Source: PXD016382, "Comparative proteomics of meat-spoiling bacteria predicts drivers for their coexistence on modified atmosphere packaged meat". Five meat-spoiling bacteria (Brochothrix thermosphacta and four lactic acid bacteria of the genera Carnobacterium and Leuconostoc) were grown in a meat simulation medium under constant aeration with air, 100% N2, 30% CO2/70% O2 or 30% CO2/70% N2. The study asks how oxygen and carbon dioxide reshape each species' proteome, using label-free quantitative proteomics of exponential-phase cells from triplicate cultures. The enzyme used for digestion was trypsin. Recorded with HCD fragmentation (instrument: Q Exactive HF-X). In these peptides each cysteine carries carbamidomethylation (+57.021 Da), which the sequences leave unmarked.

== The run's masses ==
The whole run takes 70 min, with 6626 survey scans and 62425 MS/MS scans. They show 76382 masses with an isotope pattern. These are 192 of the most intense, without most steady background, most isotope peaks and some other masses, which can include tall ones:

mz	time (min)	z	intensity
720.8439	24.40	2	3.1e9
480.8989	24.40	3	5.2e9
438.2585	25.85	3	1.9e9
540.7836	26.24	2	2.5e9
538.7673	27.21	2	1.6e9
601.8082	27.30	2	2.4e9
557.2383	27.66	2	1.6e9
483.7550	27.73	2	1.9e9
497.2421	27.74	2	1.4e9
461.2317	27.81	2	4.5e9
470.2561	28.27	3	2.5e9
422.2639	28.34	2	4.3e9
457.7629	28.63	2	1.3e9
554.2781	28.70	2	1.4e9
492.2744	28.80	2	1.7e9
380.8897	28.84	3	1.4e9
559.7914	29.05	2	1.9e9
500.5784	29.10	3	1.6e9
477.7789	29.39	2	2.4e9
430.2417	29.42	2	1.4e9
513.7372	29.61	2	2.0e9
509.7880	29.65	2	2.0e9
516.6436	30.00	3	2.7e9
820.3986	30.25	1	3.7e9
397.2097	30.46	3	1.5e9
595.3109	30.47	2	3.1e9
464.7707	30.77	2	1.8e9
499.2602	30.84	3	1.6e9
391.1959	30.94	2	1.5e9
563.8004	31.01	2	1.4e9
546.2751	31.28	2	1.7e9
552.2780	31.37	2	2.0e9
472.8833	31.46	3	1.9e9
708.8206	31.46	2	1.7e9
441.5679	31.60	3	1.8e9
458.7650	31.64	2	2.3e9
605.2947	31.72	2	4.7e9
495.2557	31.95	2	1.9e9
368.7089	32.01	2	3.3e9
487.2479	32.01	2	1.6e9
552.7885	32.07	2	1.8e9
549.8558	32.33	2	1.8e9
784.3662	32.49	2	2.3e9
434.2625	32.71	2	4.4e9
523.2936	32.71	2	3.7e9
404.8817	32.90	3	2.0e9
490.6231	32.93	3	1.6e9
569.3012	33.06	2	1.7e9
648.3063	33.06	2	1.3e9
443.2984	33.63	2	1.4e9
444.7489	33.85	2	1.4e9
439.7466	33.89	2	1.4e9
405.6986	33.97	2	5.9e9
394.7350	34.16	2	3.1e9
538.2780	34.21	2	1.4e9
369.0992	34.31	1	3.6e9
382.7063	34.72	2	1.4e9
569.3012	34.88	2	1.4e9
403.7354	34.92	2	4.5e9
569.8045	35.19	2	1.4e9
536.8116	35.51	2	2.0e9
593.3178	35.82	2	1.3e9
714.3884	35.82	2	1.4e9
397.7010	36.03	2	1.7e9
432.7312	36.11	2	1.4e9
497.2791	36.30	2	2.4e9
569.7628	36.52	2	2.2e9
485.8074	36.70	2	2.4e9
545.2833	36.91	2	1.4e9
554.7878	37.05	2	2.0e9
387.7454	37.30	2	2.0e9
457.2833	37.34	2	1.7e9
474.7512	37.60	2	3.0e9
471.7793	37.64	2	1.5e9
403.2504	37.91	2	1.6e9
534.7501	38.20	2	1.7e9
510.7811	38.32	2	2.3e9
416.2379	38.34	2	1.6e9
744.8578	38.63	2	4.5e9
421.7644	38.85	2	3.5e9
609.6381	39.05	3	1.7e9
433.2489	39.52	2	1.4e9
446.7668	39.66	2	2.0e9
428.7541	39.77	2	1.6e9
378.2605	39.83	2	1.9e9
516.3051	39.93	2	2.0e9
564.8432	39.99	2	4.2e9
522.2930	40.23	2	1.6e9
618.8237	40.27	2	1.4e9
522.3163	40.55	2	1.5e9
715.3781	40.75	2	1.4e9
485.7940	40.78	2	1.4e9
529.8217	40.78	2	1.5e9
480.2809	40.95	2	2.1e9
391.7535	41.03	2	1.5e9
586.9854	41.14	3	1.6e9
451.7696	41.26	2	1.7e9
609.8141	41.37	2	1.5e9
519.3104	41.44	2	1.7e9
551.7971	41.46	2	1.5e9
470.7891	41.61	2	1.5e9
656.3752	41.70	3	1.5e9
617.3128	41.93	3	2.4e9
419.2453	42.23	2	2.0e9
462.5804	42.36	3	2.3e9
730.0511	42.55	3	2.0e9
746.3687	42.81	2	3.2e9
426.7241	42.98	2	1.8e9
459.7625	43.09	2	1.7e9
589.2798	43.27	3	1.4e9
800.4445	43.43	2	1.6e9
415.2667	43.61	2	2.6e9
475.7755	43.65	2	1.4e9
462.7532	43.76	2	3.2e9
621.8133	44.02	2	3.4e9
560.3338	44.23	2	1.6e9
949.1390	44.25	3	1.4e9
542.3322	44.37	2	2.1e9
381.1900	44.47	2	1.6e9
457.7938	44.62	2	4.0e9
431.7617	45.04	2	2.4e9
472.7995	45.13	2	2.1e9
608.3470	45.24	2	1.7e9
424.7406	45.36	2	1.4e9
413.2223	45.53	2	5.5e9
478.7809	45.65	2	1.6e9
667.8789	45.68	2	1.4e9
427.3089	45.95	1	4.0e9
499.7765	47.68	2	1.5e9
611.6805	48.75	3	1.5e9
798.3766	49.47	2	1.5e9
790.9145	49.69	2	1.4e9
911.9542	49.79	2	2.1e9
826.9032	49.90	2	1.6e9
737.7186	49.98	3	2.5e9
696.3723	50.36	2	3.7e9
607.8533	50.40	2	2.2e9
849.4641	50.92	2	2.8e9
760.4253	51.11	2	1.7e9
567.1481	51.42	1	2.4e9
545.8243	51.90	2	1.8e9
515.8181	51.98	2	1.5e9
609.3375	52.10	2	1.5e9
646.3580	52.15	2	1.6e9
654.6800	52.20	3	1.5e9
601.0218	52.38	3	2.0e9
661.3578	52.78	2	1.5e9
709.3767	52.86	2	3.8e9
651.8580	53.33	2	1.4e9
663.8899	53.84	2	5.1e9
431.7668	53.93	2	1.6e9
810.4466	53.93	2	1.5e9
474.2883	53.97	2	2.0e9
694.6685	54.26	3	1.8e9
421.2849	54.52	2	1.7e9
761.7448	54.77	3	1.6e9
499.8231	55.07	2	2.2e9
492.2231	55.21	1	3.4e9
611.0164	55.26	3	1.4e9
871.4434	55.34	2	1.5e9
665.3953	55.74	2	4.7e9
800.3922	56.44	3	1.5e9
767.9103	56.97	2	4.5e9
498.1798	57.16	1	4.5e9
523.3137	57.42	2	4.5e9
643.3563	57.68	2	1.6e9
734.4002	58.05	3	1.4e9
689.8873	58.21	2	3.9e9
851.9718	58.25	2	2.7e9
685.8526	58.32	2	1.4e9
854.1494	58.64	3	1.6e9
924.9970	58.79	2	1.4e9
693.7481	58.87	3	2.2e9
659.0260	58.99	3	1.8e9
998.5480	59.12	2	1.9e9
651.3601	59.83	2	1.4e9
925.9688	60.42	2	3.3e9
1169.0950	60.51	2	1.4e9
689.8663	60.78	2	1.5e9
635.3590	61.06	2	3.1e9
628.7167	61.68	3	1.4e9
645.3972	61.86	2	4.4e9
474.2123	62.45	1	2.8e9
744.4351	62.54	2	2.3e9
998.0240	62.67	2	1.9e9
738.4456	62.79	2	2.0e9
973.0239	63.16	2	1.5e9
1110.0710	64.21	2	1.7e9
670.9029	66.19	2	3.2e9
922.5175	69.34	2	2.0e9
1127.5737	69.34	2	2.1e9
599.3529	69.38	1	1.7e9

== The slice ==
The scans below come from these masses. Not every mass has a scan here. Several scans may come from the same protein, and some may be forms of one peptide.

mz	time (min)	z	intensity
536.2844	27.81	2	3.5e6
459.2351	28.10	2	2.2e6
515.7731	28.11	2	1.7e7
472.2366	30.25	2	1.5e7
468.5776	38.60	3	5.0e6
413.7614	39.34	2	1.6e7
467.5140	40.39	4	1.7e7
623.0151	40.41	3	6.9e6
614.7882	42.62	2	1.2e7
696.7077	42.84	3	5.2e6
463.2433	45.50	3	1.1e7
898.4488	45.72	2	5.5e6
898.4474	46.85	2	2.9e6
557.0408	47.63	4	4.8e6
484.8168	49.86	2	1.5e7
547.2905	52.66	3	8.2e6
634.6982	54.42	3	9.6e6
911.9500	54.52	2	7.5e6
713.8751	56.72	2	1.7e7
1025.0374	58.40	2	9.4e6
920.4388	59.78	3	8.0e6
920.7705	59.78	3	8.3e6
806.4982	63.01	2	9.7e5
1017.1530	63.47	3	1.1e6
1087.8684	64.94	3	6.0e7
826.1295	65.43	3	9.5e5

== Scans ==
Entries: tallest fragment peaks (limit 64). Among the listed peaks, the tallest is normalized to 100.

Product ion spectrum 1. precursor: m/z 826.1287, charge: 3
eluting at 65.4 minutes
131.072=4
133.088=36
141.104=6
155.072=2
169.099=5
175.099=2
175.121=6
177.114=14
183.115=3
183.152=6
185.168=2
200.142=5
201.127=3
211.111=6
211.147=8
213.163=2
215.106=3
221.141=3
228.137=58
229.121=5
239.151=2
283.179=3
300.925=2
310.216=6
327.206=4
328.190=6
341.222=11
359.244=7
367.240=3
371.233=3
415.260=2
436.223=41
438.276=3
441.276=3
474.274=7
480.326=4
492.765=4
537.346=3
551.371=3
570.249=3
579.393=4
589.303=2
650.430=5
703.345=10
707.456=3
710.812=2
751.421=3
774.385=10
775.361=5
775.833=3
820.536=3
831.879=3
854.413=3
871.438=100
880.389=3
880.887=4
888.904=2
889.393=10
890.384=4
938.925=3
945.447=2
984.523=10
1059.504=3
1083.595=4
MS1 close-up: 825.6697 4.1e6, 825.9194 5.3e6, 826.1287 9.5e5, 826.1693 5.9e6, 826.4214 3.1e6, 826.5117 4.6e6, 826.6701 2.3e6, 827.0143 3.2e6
ID: no peptide assigned

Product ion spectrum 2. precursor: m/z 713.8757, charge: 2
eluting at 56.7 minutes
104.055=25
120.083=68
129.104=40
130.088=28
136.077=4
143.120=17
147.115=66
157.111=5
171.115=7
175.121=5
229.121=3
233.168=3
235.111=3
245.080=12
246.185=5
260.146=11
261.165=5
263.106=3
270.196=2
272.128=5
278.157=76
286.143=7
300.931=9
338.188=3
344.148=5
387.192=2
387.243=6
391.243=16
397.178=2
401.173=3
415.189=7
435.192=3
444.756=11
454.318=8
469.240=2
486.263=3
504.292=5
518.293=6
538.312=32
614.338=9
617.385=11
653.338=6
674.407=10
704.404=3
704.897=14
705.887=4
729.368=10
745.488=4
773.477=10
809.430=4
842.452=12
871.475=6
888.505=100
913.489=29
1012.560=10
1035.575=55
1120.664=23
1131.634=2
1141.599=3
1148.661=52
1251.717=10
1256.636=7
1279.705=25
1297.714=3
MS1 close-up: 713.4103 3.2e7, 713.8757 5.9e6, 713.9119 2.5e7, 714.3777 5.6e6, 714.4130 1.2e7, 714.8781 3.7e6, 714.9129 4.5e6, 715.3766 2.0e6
ID: GIDEVALDYIYR - 0.90
Source protein: Cysteine protease StiP family protein (RAK27_13165, A0AAW9JSV1)
Explained peaks:
136.077 imm(Y)
143.120 a2
157.111 y1-H2O
171.115 b2
175.121 y1
286.143 b3
338.188 y2
387.192 a4
397.178 b4-H2O
415.189 b4
614.338 y4
729.368 y5
842.452 y6
913.489 y7
1012.560 y8
1141.599 y9
1256.636 y10
Probably co-isolated: RIALYGVDFLMK (2+), giving y1 147.115, b2 270.196, y2 278.157, y3 391.243, b4 454.318, y4 538.312, b5 617.385, y5 653.338, b6 674.407, b7 773.477, y7 809.430, b8 888.505, b9 1035.575, b10 1148.661, b11 1279.705

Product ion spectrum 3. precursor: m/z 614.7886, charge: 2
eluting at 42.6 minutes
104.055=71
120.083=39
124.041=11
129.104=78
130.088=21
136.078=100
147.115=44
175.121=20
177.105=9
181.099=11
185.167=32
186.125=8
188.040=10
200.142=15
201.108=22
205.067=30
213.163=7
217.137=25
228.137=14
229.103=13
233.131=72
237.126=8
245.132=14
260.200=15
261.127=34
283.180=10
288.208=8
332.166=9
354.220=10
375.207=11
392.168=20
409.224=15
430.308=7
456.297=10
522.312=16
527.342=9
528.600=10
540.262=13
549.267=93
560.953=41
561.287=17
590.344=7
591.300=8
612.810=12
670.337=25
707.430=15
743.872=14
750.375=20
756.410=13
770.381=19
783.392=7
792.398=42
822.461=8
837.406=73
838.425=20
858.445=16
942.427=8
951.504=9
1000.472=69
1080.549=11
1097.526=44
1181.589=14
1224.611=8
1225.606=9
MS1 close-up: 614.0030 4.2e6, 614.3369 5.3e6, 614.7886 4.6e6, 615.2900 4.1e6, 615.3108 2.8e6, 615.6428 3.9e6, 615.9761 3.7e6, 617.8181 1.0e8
ID: MPYSCCGLIK - 0.99
Source protein: Cysteine protease StiP family protein (RAK27_13165, A0AAW9JSV1)
Explained peaks:
104.055 imm(M)
129.104 y1-H2O
130.088 y1-NH3
136.078 imm(Y)
147.115 y1
201.108 a2
229.103 b2
260.200 y2
392.168 b3
430.308 y4
540.262 y9-H2O^2
549.267 y9^2
590.344 y5
750.375 y6
837.406 y7
1000.472 y8
1097.526 y9
Probably co-isolated: YPPFSATEEDGKIYAR (3+), giving y1 175.121, b2 261.127, y3 409.224, y4 522.312, y6 707.430, y7 822.461, y8 951.504, y9 1080.549, y10 1181.589

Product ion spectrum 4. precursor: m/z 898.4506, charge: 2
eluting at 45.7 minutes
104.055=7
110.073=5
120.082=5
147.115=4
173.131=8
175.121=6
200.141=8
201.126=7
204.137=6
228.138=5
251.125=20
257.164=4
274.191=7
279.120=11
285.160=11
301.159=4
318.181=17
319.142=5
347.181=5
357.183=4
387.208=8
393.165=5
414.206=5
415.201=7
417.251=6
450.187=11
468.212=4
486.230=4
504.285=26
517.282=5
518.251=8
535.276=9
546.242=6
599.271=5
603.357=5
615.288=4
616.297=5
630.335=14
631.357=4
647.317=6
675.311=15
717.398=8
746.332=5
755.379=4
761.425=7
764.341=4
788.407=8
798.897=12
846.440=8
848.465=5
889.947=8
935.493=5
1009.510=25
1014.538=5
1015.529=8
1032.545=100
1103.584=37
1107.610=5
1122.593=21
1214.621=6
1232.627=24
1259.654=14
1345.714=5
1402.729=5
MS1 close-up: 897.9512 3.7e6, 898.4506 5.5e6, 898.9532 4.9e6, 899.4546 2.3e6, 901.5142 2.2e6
ID: MFNGLEAPSSGTVSVNGK with an M+1 precursor - 0.98
Source protein: Methionine ABC transporter ATP-binding protein (RAK27_00455, A0AAW9K012)
Explained peaks:
104.055 imm(M)
120.082 imm(F)
147.115 y1
173.131 internal-TV-CO
201.126 internal-TV
204.137 y2
251.125 a2
279.120 b2
285.160 internal-NGL
318.181 y3
319.142 internal-FNG
393.165 b3
414.206 internal-NGLE
417.251 y4
450.187 b4
504.285 y5
546.242 b5-NH3
603.357 y6
746.332 b7-NH3
761.425 y8
848.465 y9
935.493 y10
1014.538 y11-H2O
1015.529 y11-NH3
1032.545 y11
1103.584 y12
1214.621 y13-H2O
1232.627 y13
1345.714 y14
1402.729 y15

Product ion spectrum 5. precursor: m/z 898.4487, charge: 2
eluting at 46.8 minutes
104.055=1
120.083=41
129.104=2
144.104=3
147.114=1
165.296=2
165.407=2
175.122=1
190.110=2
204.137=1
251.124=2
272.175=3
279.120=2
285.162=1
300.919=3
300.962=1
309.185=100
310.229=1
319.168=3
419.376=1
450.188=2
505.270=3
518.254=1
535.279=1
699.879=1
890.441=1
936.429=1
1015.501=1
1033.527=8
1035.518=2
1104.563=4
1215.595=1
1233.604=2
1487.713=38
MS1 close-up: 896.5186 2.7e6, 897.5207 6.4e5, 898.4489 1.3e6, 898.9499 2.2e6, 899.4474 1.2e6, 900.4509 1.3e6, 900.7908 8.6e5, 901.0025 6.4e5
ID: MFNGLEAPSSGTVSVN[Deamidated]GK - 0.90
Source protein: Methionine ABC transporter ATP-binding protein (RAK27_00455, A0AAW9K012)
Explained peaks:
104.055 imm(M)
120.083 imm(F)
129.104 y1-H2O
147.114 y1
204.137 y2
251.124 a2
279.120 b2
319.168 y3
450.188 b4
505.270 y5
1033.527 y11
1104.563 y12
1215.595 y13-H2O
1233.604 y13

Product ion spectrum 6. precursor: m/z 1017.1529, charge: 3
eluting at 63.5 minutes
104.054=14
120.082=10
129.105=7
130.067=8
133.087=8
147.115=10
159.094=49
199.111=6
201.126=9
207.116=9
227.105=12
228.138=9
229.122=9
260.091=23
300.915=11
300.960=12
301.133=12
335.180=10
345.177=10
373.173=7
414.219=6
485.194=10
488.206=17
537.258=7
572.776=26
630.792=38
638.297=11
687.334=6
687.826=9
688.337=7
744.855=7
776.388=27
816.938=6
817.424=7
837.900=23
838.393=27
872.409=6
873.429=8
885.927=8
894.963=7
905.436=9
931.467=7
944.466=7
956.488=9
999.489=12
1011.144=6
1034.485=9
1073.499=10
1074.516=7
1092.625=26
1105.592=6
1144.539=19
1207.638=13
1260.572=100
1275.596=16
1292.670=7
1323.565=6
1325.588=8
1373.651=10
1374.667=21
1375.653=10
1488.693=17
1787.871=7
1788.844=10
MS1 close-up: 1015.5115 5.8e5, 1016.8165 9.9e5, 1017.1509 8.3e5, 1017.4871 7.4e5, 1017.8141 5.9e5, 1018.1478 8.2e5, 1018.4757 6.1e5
ID: VEMDREIAEAMVNWLPEEEPSWAGMK with an M+2 precursor - 0.99
Source protein: Cysteine protease StiP family protein (RAK27_13165, A0AAW9JSV1)
Explained peaks:
104.054 imm(M)
129.105 y1-H2O
147.115 y1
159.094 imm(W)
199.111 internal-PE-CO
201.126 a2
227.105 internal-PE
229.122 b2
301.133 internal-NW
335.180 y3
414.219 internal-NWL
485.194 internal-PEEE
537.258 b9^2
572.776 b10^2
630.792 y11^2
638.297 b11^2
687.334 y12^2
687.826 b12^2
744.855 b13^2
776.388 y7
837.900 b14^2
873.429 b7
885.927 b15-NH3^2
905.436 y8
944.466 b8
1034.485 y9
1073.499 b9
1144.539 b10
1260.572 y11
1275.596 b11
1373.651 y12
1374.667 b12
1488.693 b13
1787.871 b15

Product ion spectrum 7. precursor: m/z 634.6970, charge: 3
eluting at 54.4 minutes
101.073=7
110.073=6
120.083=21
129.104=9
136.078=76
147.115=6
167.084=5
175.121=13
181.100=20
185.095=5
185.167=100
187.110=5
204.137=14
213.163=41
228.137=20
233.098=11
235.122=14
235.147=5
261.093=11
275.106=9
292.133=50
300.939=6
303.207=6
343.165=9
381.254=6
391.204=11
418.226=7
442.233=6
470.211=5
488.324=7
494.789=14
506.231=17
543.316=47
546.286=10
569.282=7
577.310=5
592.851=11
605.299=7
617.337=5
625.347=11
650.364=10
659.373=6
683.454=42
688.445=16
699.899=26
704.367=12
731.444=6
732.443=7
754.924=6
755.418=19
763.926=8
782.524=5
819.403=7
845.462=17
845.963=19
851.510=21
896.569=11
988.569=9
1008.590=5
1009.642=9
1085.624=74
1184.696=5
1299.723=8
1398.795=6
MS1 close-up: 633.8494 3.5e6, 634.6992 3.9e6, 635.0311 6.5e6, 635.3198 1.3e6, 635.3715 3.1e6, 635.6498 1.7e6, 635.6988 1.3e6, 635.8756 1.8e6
ID: LVYQVDVPHYSISIIR - 0.99
Source protein: Cysteine protease StiP family protein (RAK27_13165, A0AAW9JSV1)
Explained peaks:
101.073 imm(Q)
110.073 imm(H)
136.078 imm(Y)
175.121 y1
185.167 a2
213.163 b2
228.137 internal-QV
235.122 internal-PH
292.133 internal-YQ
343.165 internal-QVD
391.204 internal-VYQ
442.233 internal-QVDV
488.324 y4
494.789 y8^2
506.231 internal-YQVD
543.316 y9^2
592.851 y10^2
650.364 y11^2
688.445 y6
699.899 y12^2
754.924 y13-H2O^2
755.418 y13-NH3^2
763.926 y13^2
845.462 y14^2
845.963 y14^2 M+1
851.510 y7
988.569 y8
1085.624 y9
1184.696 y10
1299.723 y11
1398.795 y12
Probably co-isolated: IDVHFSSVAECLQWGR (3+), giving y3 418.226, y4 546.286, y5 659.373, y6 819.403

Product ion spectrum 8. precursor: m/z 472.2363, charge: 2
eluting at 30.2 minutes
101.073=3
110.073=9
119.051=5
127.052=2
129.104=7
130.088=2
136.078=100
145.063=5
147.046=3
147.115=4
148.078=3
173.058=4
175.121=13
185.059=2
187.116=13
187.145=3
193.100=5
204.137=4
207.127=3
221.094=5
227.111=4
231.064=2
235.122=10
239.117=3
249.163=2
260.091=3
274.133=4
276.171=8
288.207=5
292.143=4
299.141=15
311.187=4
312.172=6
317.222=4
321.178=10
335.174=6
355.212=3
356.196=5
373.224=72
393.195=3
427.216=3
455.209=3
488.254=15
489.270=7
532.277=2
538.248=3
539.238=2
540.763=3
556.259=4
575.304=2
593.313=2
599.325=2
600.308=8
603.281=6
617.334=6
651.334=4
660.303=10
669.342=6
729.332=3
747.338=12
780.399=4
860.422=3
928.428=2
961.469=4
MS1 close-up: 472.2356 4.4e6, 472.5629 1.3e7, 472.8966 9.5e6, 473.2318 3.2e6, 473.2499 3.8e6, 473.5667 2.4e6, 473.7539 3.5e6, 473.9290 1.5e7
ID: YYQGDLGK - 0.99
Source protein: Cysteine protease StiP family protein (RAK27_13165, A0AAW9JSV1)
Explained peaks:
101.073 imm(Q)
129.104 y1-H2O
130.088 y1-NH3
136.078 imm(Y)
147.115 y1
204.137 y2
299.141 a2
317.222 y3
489.270 y5
599.325 y6-H2O
600.308 y6-NH3
617.334 y6
780.399 y7
Probably co-isolated: YGPHTLSGDDPTR (3+), giving y1 175.121, b2 221.094, y2 276.171, y3 373.224, b4 455.209, y4 488.254, b5 556.259, y5 603.281, y6 660.303, b6 669.342, y7 747.338, y8 860.422, b9 928.428, y9 961.469

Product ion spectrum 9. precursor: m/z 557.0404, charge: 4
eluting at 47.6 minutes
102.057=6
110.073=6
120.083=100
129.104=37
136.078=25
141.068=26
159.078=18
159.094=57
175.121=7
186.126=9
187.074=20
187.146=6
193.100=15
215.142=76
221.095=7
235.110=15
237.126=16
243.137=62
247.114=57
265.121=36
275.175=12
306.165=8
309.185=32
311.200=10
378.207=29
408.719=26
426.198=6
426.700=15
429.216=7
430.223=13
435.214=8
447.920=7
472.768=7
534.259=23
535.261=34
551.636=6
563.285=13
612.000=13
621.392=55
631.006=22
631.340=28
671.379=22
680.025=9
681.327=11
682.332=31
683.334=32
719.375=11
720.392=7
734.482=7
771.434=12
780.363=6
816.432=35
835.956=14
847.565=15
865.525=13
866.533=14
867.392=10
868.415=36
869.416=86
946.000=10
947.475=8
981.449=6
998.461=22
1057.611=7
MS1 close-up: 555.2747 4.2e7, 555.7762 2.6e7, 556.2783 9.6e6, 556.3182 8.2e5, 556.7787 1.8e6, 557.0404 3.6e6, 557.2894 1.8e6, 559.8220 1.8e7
ID: ADFGYESIHFIKPGVGETTR with an M+1 precursor - 0.99
Source protein: Cysteine protease StiP family protein (RAK27_13165, A0AAW9JSV1)
Explained peaks:
102.057 imm(E)
110.073 imm(H)
120.083 imm(F)
136.078 imm(Y)
159.078 a2
175.121 y1
187.074 b2
408.719 y8^2
447.920 y12^3
472.768 y9^2
563.285 y5
612.000 y16^3
631.006 y17^3
631.340 y17^3 M+1
671.379 y12^2
680.025 y18^3
719.375 y7
771.434 y14^2
816.432 y8
835.956 y15^2
946.000 y17^2
1057.611 y10

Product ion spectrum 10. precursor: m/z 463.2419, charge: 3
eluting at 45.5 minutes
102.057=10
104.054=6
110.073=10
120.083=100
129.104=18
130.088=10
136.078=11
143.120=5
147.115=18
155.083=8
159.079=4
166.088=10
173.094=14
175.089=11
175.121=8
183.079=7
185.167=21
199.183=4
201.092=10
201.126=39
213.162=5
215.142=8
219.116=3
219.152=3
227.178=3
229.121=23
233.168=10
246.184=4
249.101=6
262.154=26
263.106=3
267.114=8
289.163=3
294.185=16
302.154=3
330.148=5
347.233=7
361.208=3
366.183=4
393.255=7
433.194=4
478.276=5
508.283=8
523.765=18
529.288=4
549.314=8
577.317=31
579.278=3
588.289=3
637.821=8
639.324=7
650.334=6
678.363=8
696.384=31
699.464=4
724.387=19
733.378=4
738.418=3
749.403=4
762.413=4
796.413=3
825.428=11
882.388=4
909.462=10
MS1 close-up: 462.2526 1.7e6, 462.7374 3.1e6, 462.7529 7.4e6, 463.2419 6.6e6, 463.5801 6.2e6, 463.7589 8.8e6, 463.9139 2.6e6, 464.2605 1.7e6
ID: IVEHGNVMDVFK - 0.90
Source protein: Methionine ABC transporter ATP-binding protein (RAK27_00455, A0AAW9K012)
Explained peaks:
102.057 imm(E)
104.054 imm(M)
110.073 imm(H)
120.083 imm(F)
129.104 y1-H2O
130.088 y1-NH3
147.115 y1
185.167 a2
213.162 b2
294.185 y2
366.183 internal-VEH
393.255 y3
508.283 y4
523.765 y9^2
579.278 y10-H2O^2
588.289 y10^2
637.821 y11^2
639.324 y5
650.334 b6
749.403 b7
909.462 y8
Probably co-isolated: VEFAMTVK (2+), giving b2 229.121, y2 246.184, y3 347.233, y4 478.276, y5 549.314, y6 696.384, y7 825.428

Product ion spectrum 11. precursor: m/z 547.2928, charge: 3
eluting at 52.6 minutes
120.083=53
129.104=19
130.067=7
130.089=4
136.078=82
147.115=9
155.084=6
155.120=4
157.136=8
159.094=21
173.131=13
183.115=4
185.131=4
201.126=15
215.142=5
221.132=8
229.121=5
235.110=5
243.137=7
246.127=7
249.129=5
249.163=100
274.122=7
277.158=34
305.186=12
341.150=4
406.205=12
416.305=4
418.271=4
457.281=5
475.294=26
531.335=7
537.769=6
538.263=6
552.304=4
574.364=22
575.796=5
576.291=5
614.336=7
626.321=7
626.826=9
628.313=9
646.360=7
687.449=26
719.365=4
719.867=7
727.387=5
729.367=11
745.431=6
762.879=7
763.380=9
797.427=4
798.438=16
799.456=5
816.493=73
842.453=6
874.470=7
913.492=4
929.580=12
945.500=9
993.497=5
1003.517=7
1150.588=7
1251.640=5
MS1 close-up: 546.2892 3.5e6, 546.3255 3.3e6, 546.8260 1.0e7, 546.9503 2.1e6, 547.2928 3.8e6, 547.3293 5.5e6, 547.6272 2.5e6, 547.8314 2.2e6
Compared with scan 2, this peptide measures about 213.12 Da heavier. The peaks in common include scan 2's y4, y5, y6 and y7. Moved by the same mass: that scan's b4 to 628.313 (b6 here).
ID: GRGIDEVALDYIYR - 0.85
Source protein: Cysteine protease StiP family protein (RAK27_13165, A0AAW9JSV1)
Explained peaks:
136.078 imm(Y)
614.336 y4
628.313 b6
727.387 b7
729.367 y5
842.453 y6
913.492 y7

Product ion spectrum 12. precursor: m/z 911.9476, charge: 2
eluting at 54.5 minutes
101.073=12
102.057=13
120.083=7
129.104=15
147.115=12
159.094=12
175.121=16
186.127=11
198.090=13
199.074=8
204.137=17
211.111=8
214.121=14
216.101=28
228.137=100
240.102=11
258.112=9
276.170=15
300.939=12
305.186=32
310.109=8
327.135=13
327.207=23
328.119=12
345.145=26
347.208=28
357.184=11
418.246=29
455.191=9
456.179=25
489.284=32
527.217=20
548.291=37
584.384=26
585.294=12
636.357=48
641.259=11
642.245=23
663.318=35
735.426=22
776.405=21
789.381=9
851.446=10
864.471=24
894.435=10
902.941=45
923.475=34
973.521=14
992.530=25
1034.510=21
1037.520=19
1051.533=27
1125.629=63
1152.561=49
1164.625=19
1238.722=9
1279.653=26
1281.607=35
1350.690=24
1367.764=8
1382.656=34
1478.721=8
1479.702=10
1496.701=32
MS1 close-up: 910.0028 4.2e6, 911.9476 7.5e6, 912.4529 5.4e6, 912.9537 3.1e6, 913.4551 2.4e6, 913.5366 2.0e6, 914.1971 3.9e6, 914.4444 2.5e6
ID: QSEQADIQFIDGWTGK - 0.99
Source protein: Cysteine protease StiP family protein (RAK27_13165, A0AAW9JSV1)
Explained peaks:
101.073 a1
102.057 imm(E)
120.083 imm(F)
129.104 y1-H2O
147.115 y1
159.094 imm(W)
186.127 y2-H2O
198.090 b2-H2O
199.074 b2-NH3
204.137 y2
216.101 b2
240.102 internal-EQ-H2O
258.112 internal-EQ
305.186 y3
327.135 b3-H2O
328.119 b3-NH3
345.145 b3
357.184 internal-DIQ
455.191 b4-H2O
456.179 b4-NH3
527.217 b5-NH3
548.291 y5
641.259 b6-H2O
642.245 b6-NH3
663.318 y6
776.405 y7
902.941 prec-H2O^2
923.475 y8
1034.510 y9-NH3
1051.533 y9
1164.625 y10
1279.653 y11
1350.690 y12
Probably co-isolated: INVNTECQEVFAAATR (2+), giving y1 175.121, b2 228.137, y2 276.170, b3 327.207, y3 347.208, y4 418.246, y5 489.284, y6 636.357, y7 735.426, y8 864.471, y9 992.530, y10 1152.561, y11 1281.607, y12 1382.656, y13 1496.701

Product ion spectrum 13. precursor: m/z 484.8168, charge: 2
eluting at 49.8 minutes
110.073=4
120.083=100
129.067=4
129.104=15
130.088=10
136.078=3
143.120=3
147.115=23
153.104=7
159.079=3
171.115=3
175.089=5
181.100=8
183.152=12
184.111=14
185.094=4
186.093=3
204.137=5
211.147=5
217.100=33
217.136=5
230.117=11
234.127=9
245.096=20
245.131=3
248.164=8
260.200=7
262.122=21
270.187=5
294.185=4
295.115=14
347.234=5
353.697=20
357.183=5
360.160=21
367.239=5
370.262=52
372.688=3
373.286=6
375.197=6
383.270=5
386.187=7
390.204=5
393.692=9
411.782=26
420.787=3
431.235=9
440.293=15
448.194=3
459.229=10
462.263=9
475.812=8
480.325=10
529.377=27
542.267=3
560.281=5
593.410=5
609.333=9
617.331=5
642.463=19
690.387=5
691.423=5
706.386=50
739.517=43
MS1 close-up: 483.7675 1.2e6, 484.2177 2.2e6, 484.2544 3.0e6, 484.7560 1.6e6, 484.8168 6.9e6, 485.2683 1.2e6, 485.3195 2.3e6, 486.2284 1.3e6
ID: AGTPIGVLIK - 0.99
Source protein: Cysteine protease StiP family protein (RAK27_13165, A0AAW9JSV1)
Explained peaks:
129.067 b2
129.104 y1-H2O
130.088 y1-NH3
147.115 y1
230.117 b3
260.200 y2
270.187 internal-IGV
367.239 internal-PIGV
370.262 y7^2
373.286 y3
383.270 internal-IGVL
411.782 y8-H2O^2
420.787 y8^2
440.293 y9-H2O^2
475.812 prec-H2O^2
480.325 internal-PIGVL
529.377 y5
593.410 internal-PIGVLI
642.463 y6
691.423 b8-H2O
739.517 y7
Probably co-isolated: FNPFDVTK (2+), giving y2 248.164, b2 262.122, y3 347.234, y4 462.263, y5 609.333, y6 706.386

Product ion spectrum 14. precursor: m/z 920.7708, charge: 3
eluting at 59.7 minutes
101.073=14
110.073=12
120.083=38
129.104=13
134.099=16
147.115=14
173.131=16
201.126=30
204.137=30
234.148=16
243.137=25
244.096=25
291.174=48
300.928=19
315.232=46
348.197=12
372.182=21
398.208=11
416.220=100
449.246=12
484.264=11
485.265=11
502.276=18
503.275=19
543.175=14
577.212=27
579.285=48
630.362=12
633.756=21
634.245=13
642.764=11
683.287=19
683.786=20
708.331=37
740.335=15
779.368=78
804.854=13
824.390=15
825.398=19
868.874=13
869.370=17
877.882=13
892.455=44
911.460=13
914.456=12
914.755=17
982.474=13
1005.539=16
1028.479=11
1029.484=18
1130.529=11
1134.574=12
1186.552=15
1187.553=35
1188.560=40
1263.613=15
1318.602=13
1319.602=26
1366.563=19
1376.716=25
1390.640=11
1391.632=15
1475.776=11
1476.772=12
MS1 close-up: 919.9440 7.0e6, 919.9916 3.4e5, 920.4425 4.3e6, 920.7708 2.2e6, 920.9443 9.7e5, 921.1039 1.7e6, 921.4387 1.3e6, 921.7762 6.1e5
ID: QDSNDEEDTHLVLEELLAEYPDGK with an M+1 precursor - 0.99
Source protein: Methionine ABC transporter ATP-binding protein (RAK27_00455, A0AAW9K012)
Explained peaks:
101.073 a1
110.073 imm(H)
129.104 y1-H2O
147.115 y1
204.137 y2
243.137 internal-LE
244.096 b2
372.182 internal-LEE
398.208 y4-H2O
416.220 y4
485.265 internal-LEEL
503.275 y9^2
543.175 b5-NH3
577.212 b10-H2O^2
579.285 y5
633.756 b11-H2O^2
634.245 b11-NH3^2
642.764 b11^2
683.287 b12-H2O^2
683.786 b12-NH3^2
708.331 y6
740.335 b13-NH3^2
779.368 y7
804.854 b14-NH3^2
868.874 b15-H2O^2
869.370 b15-NH3^2
877.882 b15^2
892.455 y8
914.755 prec-NH3^3
1005.539 y9
1134.574 y10
1263.613 y11
1366.563 b12-NH3
1376.716 y12
1475.776 y13
1476.772 y13 M+1

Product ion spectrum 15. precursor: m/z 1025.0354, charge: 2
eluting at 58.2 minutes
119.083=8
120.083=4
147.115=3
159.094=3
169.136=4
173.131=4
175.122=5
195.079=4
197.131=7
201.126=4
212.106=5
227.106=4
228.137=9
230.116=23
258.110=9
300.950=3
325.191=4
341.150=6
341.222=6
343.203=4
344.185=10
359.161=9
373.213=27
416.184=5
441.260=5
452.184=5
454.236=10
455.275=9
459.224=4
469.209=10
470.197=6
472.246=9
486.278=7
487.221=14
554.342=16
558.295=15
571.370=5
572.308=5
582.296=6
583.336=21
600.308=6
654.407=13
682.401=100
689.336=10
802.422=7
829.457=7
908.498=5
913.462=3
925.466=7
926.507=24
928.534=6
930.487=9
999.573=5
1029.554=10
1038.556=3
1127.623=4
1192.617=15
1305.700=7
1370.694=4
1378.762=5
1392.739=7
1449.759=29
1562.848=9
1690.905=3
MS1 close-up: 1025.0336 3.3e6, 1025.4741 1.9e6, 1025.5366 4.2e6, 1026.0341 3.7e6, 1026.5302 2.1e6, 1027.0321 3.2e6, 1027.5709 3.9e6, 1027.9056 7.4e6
ID: TQEGAIGSLYVQLMGQPEK - 0.99
Source protein: Methionine ABC transporter ATP-binding protein (RAK27_00455, A0AAW9K012)
Explained peaks:
147.115 y1
212.106 b2-H2O
230.116 b2
258.110 internal-EGA
341.150 b3-H2O
341.222 internal-VQL
359.161 b3
373.213 y3
416.184 b4
459.224 a5
469.209 b5-H2O
470.197 b5-NH3
487.221 b5
558.295 y5
572.308 a6
582.296 b6-H2O
600.308 b6
689.336 y6
802.422 y7
913.462 y8-NH3
930.487 y8
1029.554 y9
1192.617 y10
1305.700 y11
1392.739 y12
1449.759 y13
1562.848 y14
1690.905 y16

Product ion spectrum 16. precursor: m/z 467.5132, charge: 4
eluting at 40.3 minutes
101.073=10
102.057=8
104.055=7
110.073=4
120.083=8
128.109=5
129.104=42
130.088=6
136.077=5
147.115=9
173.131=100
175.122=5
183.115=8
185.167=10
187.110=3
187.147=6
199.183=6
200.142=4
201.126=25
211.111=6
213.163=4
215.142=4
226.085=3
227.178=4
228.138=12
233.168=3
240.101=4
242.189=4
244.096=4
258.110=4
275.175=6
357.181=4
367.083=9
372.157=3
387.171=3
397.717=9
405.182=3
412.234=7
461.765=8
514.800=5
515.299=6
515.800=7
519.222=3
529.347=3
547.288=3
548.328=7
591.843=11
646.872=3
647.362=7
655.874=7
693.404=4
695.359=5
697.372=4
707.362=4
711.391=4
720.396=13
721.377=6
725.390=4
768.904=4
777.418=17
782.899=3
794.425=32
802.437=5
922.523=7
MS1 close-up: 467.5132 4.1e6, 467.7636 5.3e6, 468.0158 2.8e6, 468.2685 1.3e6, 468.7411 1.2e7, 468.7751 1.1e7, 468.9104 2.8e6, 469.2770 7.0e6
ID: TVLNEQFIKPGEVHGAK - 0.99
Source protein: Cysteine protease StiP family protein (RAK27_13165, A0AAW9JSV1)
Explained peaks:
101.073 imm(Q)
102.057 imm(E)
110.073 imm(H)
120.083 imm(F)
129.104 y1-H2O
130.088 y1-NH3
147.115 y1
173.131 a2
183.115 b2-H2O
185.167 internal-VL-CO
200.142 y2-H2O
201.126 b2
213.163 internal-VL
226.085 internal-NE-H2O
228.138 internal-LN
240.101 internal-EQ-H2O
242.189 internal-IK
244.096 internal-NE
258.110 internal-EQ
275.175 y3
357.181 internal-LNE
372.157 internal-NEQ
387.171 internal-EQF-H2O
397.717 y8^2
405.182 internal-EQF
412.234 y4
461.765 y9^2
591.843 y11^2
646.872 y12-H2O^2
647.362 y12-NH3^2
655.874 y12^2
697.372 y7
711.391 y13-H2O^2
720.396 y13^2
768.904 y14-NH3^2
777.418 y14^2
794.425 y8
922.523 y9

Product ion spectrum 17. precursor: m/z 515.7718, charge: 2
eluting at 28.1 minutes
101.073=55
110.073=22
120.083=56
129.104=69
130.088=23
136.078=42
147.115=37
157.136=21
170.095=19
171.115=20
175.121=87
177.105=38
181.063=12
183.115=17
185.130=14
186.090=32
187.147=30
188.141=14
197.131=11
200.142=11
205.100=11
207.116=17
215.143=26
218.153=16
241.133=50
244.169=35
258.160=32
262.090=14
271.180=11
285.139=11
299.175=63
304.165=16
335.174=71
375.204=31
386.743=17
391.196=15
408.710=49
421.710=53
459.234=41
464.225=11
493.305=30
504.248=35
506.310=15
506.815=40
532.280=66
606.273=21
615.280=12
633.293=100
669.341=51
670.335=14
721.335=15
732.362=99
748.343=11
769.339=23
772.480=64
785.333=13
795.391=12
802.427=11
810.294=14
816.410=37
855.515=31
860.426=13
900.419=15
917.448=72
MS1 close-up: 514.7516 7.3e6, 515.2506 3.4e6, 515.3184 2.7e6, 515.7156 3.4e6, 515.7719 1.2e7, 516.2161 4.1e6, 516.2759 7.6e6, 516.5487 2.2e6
ID: LTFHGEQAK - 0.90
Source protein: Methionine ABC transporter ATP-binding protein (RAK27_00455, A0AAW9K012)
Explained peaks:
101.073 imm(Q)
110.073 imm(H)
120.083 imm(F)
129.104 y1-H2O
130.088 y1-NH3
147.115 y1
187.147 a2
197.131 b2-H2O
200.142 y2-H2O
215.143 b2
218.153 y2
241.133 b4-H2O^2
335.174 y6^2
408.710 y7^2
459.234 y8^2
532.280 y5
669.341 y6
795.391 b7-H2O
816.410 y7

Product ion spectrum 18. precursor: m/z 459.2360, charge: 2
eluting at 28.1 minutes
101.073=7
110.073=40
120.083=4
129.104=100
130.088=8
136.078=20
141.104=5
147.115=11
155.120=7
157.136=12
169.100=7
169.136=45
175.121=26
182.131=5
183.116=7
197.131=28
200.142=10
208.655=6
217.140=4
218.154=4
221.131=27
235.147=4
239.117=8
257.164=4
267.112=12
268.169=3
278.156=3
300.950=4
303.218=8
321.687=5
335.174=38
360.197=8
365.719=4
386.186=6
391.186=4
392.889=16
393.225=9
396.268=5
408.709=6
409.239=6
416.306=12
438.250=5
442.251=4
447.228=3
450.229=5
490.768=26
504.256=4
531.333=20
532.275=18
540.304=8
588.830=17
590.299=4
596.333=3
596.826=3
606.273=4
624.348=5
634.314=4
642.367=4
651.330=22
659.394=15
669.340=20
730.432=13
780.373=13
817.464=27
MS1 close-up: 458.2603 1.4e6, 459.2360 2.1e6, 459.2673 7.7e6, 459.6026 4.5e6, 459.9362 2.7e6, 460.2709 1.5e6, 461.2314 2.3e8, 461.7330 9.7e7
Relative to scan 17, the neutral mass is about 113.07 Da lighter. The two peak together, so the shorter may have broken off the longer in the ion source. The peaks in common include that scan's y1, y2, y5, y6, y6^2 and y7^2.
ID: TFHGEQAK - 0.99
Source protein: Methionine ABC transporter ATP-binding protein (RAK27_00455, A0AAW9K012)
Explained peaks:
101.073 imm(Q)
110.073 imm(H)
120.083 imm(F)
129.104 y1-H2O
130.088 y1-NH3
147.115 y1
200.142 y2-H2O
218.154 y2
221.131 a2
335.174 y6^2
386.186 b3
408.709 y7^2
450.229 prec-H2O^2
532.275 y5
651.330 y6-H2O
669.340 y6

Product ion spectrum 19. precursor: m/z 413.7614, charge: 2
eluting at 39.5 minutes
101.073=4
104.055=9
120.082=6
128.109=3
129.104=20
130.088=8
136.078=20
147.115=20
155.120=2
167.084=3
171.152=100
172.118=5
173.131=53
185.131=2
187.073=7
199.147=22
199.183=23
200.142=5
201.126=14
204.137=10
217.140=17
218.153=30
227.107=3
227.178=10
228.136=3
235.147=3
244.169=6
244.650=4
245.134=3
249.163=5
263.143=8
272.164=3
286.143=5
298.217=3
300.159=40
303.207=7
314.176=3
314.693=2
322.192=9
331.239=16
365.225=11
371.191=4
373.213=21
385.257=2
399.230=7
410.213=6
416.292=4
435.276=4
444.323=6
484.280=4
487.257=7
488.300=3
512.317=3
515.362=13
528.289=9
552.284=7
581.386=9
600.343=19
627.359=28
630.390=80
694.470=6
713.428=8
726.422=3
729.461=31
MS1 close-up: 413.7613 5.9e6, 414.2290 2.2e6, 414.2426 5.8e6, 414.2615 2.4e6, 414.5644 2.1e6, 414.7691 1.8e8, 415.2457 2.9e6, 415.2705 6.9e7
ID: LLINPEK - 0.90
Source protein: Cysteine protease StiP family protein (RAK27_13165, A0AAW9JSV1)
Explained peaks:
129.104 y1-H2O
130.088 y1-NH3
147.115 y1
199.183 a2
227.178 b2
373.213 y3
487.257 y4
600.343 y5
713.428 y6

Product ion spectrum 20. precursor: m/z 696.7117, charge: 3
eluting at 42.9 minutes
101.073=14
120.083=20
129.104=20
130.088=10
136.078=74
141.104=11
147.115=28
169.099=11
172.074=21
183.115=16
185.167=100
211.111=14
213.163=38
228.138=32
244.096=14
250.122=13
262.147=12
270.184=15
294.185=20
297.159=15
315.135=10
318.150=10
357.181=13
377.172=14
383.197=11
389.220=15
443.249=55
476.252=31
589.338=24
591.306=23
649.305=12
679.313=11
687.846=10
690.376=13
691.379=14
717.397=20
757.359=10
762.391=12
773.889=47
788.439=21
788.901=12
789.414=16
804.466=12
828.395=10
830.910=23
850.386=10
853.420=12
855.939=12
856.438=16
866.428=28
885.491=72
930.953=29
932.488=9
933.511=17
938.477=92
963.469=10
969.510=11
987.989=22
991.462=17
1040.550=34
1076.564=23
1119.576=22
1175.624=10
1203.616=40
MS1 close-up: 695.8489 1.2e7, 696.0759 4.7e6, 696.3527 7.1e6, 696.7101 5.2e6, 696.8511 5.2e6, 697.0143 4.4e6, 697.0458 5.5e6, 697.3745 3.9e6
ID: LVGLEGREDAYPAQLSGGQK - 0.90
Source protein: Methionine ABC transporter ATP-binding protein (RAK27_00455, A0AAW9K012)
Explained peaks:
101.073 imm(Q)
129.104 y1-H2O
130.088 y1-NH3
136.078 imm(Y)
141.104 internal-PA-CO
147.115 y1
169.099 internal-PA
185.167 a2
213.163 b2
270.184 b3
297.159 internal-PAQ
357.181 internal-GLEG
389.220 y4
443.249 y9^2
476.252 y5
589.338 y6
717.397 y7
788.439 y8
788.901 y15^2
853.420 y16^2
885.491 y9
938.477 y18^2
969.510 b9
1040.550 b10
1175.624 a11
1203.616 b11

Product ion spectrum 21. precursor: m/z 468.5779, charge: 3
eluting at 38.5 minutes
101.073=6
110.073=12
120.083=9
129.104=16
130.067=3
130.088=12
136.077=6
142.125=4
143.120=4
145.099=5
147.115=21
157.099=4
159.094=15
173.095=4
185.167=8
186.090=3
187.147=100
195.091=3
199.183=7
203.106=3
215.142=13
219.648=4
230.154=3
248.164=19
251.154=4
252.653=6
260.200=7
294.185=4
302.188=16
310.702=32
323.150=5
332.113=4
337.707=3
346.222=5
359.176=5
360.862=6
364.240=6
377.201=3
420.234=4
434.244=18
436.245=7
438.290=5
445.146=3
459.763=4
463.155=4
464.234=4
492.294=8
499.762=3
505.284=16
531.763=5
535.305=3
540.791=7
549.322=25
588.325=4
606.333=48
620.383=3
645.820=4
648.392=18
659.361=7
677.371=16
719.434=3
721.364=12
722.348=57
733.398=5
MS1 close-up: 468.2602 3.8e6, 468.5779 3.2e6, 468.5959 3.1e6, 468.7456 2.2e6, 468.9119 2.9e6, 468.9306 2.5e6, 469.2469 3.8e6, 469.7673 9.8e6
Compared with scan 10, the neutral mass is about 16.01 Da heavier. Shared peaks include scan 10's y1 and y2. Moved by the same mass, divided by the ion's charge: that scan's y9^2 to 531.763, y11^2 to 645.820.
ID: IVEHGNVM[Oxidation]DVFK - 0.90
Source protein: Methionine ABC transporter ATP-binding protein (RAK27_00455, A0AAW9K012)
Explained peaks:
110.073 imm(H)
120.083 imm(F)
130.088 y1-NH3
147.115 y1
185.167 a2
294.185 y2
531.763 y9^2
645.820 y11^2

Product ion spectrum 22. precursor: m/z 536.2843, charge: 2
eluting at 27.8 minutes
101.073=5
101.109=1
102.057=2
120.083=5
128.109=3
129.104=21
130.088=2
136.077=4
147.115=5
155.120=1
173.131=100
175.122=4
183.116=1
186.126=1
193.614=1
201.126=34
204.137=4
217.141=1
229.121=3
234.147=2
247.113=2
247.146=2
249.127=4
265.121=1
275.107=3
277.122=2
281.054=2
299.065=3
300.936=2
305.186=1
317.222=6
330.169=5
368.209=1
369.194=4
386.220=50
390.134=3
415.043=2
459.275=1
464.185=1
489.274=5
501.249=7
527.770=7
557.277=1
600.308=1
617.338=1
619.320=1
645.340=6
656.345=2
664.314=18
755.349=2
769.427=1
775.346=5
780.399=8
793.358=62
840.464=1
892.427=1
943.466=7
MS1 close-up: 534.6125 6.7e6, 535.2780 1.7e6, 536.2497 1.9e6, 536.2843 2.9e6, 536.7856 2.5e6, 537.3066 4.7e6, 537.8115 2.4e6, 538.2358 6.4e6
Relative to scan 8, the neutral mass is about 128.10 Da heavier. Recurring here: scan 8's y1, y2, y3, y5, y6 and y7.
ID: KYYQGDLGK - 0.90
Source protein: Cysteine protease StiP family protein (RAK27_13165, A0AAW9JSV1)
Explained peaks:
101.073 imm(Q)
101.109 a1
129.104 y1-H2O
130.088 y1-NH3
136.077 imm(Y)
147.115 y1
186.126 y2-H2O
204.137 y2
317.222 y3
489.274 y5
527.770 prec-NH3^2
600.308 y6-NH3
617.338 y6
755.349 b6
780.399 y7
943.466 y8

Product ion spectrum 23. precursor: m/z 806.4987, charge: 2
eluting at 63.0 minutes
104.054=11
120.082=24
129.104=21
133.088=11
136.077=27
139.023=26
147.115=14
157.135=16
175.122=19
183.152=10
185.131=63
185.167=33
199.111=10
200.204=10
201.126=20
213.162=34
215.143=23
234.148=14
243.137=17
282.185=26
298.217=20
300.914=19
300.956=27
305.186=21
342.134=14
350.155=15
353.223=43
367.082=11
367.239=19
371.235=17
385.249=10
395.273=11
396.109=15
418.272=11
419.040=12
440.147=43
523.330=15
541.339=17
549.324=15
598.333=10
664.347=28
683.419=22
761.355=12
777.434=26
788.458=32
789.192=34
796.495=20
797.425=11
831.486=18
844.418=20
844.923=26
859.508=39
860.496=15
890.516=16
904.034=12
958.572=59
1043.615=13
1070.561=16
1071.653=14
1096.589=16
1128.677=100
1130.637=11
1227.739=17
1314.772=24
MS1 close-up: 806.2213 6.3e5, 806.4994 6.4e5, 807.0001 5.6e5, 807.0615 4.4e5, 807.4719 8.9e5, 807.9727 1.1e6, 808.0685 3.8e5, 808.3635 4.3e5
ID: IALSVGIVAEQIIASK - 0.99
Source protein: Cysteine protease StiP family protein (RAK27_13165, A0AAW9JSV1)
Explained peaks:
129.104 y1-H2O
147.115 y1
157.135 a2
185.131 b2
234.148 y2
298.217 b3
305.186 y3
367.239 b4-H2O
371.235 internal-ALSV
385.249 b4
418.272 y4
523.330 b6-H2O
541.339 b6
788.458 y7
859.508 y8
958.572 y9
1071.653 y10
1128.677 y11
1227.739 y12
1314.772 y13

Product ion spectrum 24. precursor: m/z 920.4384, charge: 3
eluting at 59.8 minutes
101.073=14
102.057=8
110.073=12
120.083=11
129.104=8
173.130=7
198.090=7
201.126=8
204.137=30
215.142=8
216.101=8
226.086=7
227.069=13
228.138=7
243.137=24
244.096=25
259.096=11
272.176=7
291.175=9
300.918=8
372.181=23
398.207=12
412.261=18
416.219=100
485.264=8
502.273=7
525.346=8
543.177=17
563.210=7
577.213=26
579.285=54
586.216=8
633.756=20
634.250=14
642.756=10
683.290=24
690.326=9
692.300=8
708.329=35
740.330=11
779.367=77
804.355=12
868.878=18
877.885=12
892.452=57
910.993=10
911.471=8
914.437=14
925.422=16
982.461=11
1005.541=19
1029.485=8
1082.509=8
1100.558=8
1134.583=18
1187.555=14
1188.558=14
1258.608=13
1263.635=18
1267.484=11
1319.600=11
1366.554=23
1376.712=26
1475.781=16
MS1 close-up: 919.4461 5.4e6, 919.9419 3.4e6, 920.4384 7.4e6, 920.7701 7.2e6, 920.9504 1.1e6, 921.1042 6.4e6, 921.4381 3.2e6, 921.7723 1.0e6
ID: QDSNDEEDTHLVLEELLAEYPDGK - 0.99
Source protein: Methionine ABC transporter ATP-binding protein (RAK27_00455, A0AAW9K012)
Explained peaks:
101.073 a1
102.057 imm(E)
110.073 imm(H)
129.104 y1-H2O
204.137 y2
215.142 internal-LE-CO
216.101 a2
226.086 b2-H2O
227.069 b2-NH3
243.137 internal-LE
244.096 b2
259.096 internal-EE
372.181 internal-LEE
398.207 y4-H2O
416.219 y4
485.264 internal-LEEL
543.177 b5-NH3
577.213 b10-H2O^2
579.285 y5
586.216 b10^2
633.756 b11-H2O^2
634.250 b11-NH3^2
642.756 b11^2
683.290 b12-H2O^2
692.300 b12^2
708.329 y6
740.330 b13-NH3^2
779.367 y7
804.355 b14-H2O^2
868.878 b15-H2O^2
877.885 b15^2
892.452 y8
914.437 prec-H2O^3
925.422 b16-H2O^2
982.461 b17-NH3^2
1005.541 y9
1100.558 y19^2
1134.583 y10
1258.608 y22^2
1263.635 y11
1267.484 b11-NH3
1366.554 b12-NH3
1376.712 y12
1475.781 y13

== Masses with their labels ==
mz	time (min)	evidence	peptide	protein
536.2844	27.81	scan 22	KYYQGDLGK	Cysteine protease StiP family protein (A0AAW9JSV1)
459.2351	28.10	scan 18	TFHGEQAK	Methionine ABC transporter ATP-binding protein (A0AAW9K012)
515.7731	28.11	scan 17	LTFHGEQAK	Methionine ABC transporter ATP-binding protein (A0AAW9K012)
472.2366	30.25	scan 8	YYQGDLGK	Cysteine protease StiP family protein (A0AAW9JSV1)
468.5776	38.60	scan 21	IVEHGNVM[Oxidation]DVFK	Methionine ABC transporter ATP-binding protein (A0AAW9K012)
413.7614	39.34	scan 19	LLINPEK	Cysteine protease StiP family protein (A0AAW9JSV1)
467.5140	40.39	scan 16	TVLNEQFIKPGEVHGAK	Cysteine protease StiP family protein (A0AAW9JSV1)
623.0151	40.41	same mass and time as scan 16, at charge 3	TVLNEQFIKPGEVHGAK	Cysteine protease StiP family protein (A0AAW9JSV1)
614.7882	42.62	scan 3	MPYSCCGLIK	Cysteine protease StiP family protein (A0AAW9JSV1)
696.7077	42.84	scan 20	LVGLEGREDAYPAQLSGGQK	Methionine ABC transporter ATP-binding protein (A0AAW9K012)
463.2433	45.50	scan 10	IVEHGNVMDVFK	Methionine ABC transporter ATP-binding protein (A0AAW9K012)
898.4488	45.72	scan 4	MFNGLEAPSSGTVSVNGK with an M+1 precursor	Methionine ABC transporter ATP-binding protein (A0AAW9K012)
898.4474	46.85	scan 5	MFNGLEAPSSGTVSVN[Deamidated]GK	Methionine ABC transporter ATP-binding protein (A0AAW9K012)
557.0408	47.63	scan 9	ADFGYESIHFIKPGVGETTR with an M+1 precursor	Cysteine protease StiP family protein (A0AAW9JSV1)
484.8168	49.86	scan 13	AGTPIGVLIK	Cysteine protease StiP family protein (A0AAW9JSV1)
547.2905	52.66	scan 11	GRGIDEVALDYIYR	Cysteine protease StiP family protein (A0AAW9JSV1)
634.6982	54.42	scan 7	LVYQVDVPHYSISIIR	Cysteine protease StiP family protein (A0AAW9JSV1)
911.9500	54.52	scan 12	QSEQADIQFIDGWTGK	Cysteine protease StiP family protein (A0AAW9JSV1)
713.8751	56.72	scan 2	GIDEVALDYIYR	Cysteine protease StiP family protein (A0AAW9JSV1)
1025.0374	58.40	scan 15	TQEGAIGSLYVQLMGQPEK	Methionine ABC transporter ATP-binding protein (A0AAW9K012)
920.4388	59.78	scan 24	QDSNDEEDTHLVLEELLAEYPDGK	Methionine ABC transporter ATP-binding protein (A0AAW9K012)
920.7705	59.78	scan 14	QDSNDEEDTHLVLEELLAEYPDGK with an M+1 precursor	Methionine ABC transporter ATP-binding protein (A0AAW9K012)
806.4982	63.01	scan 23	IALSVGIVAEQIIASK	Cysteine protease StiP family protein (A0AAW9JSV1)
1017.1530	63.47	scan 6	VEMDREIAEAMVNWLPEEEPSWAGMK with an M+2 precursor	Cysteine protease StiP family protein (A0AAW9JSV1)
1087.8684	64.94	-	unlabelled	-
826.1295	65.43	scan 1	unlabelled	-

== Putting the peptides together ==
- Scans 2, 3, 6, 7, 8, 9, 11, 12, 13, 16, 19, 22 and 23: 13 peptides of Cysteine protease StiP family protein (RAK27_13165, A0AAW9JSV1). These scans cover residues 72-87, 89-97, 110-119, 124-169, 235-251, 278-303, 310-329, 339-345 and 369-378 of its 386 residues.
- Scans 4, 5, 10, 14, 15, 17, 18, 20, 21 and 24: 7 peptides of Methionine ABC transporter ATP-binding protein (RAK27_00455, A0AAW9K012). These scans cover residues 50-67, 127-146, 219-230, 243-266, 270-278 and 303-321 of its 343 residues.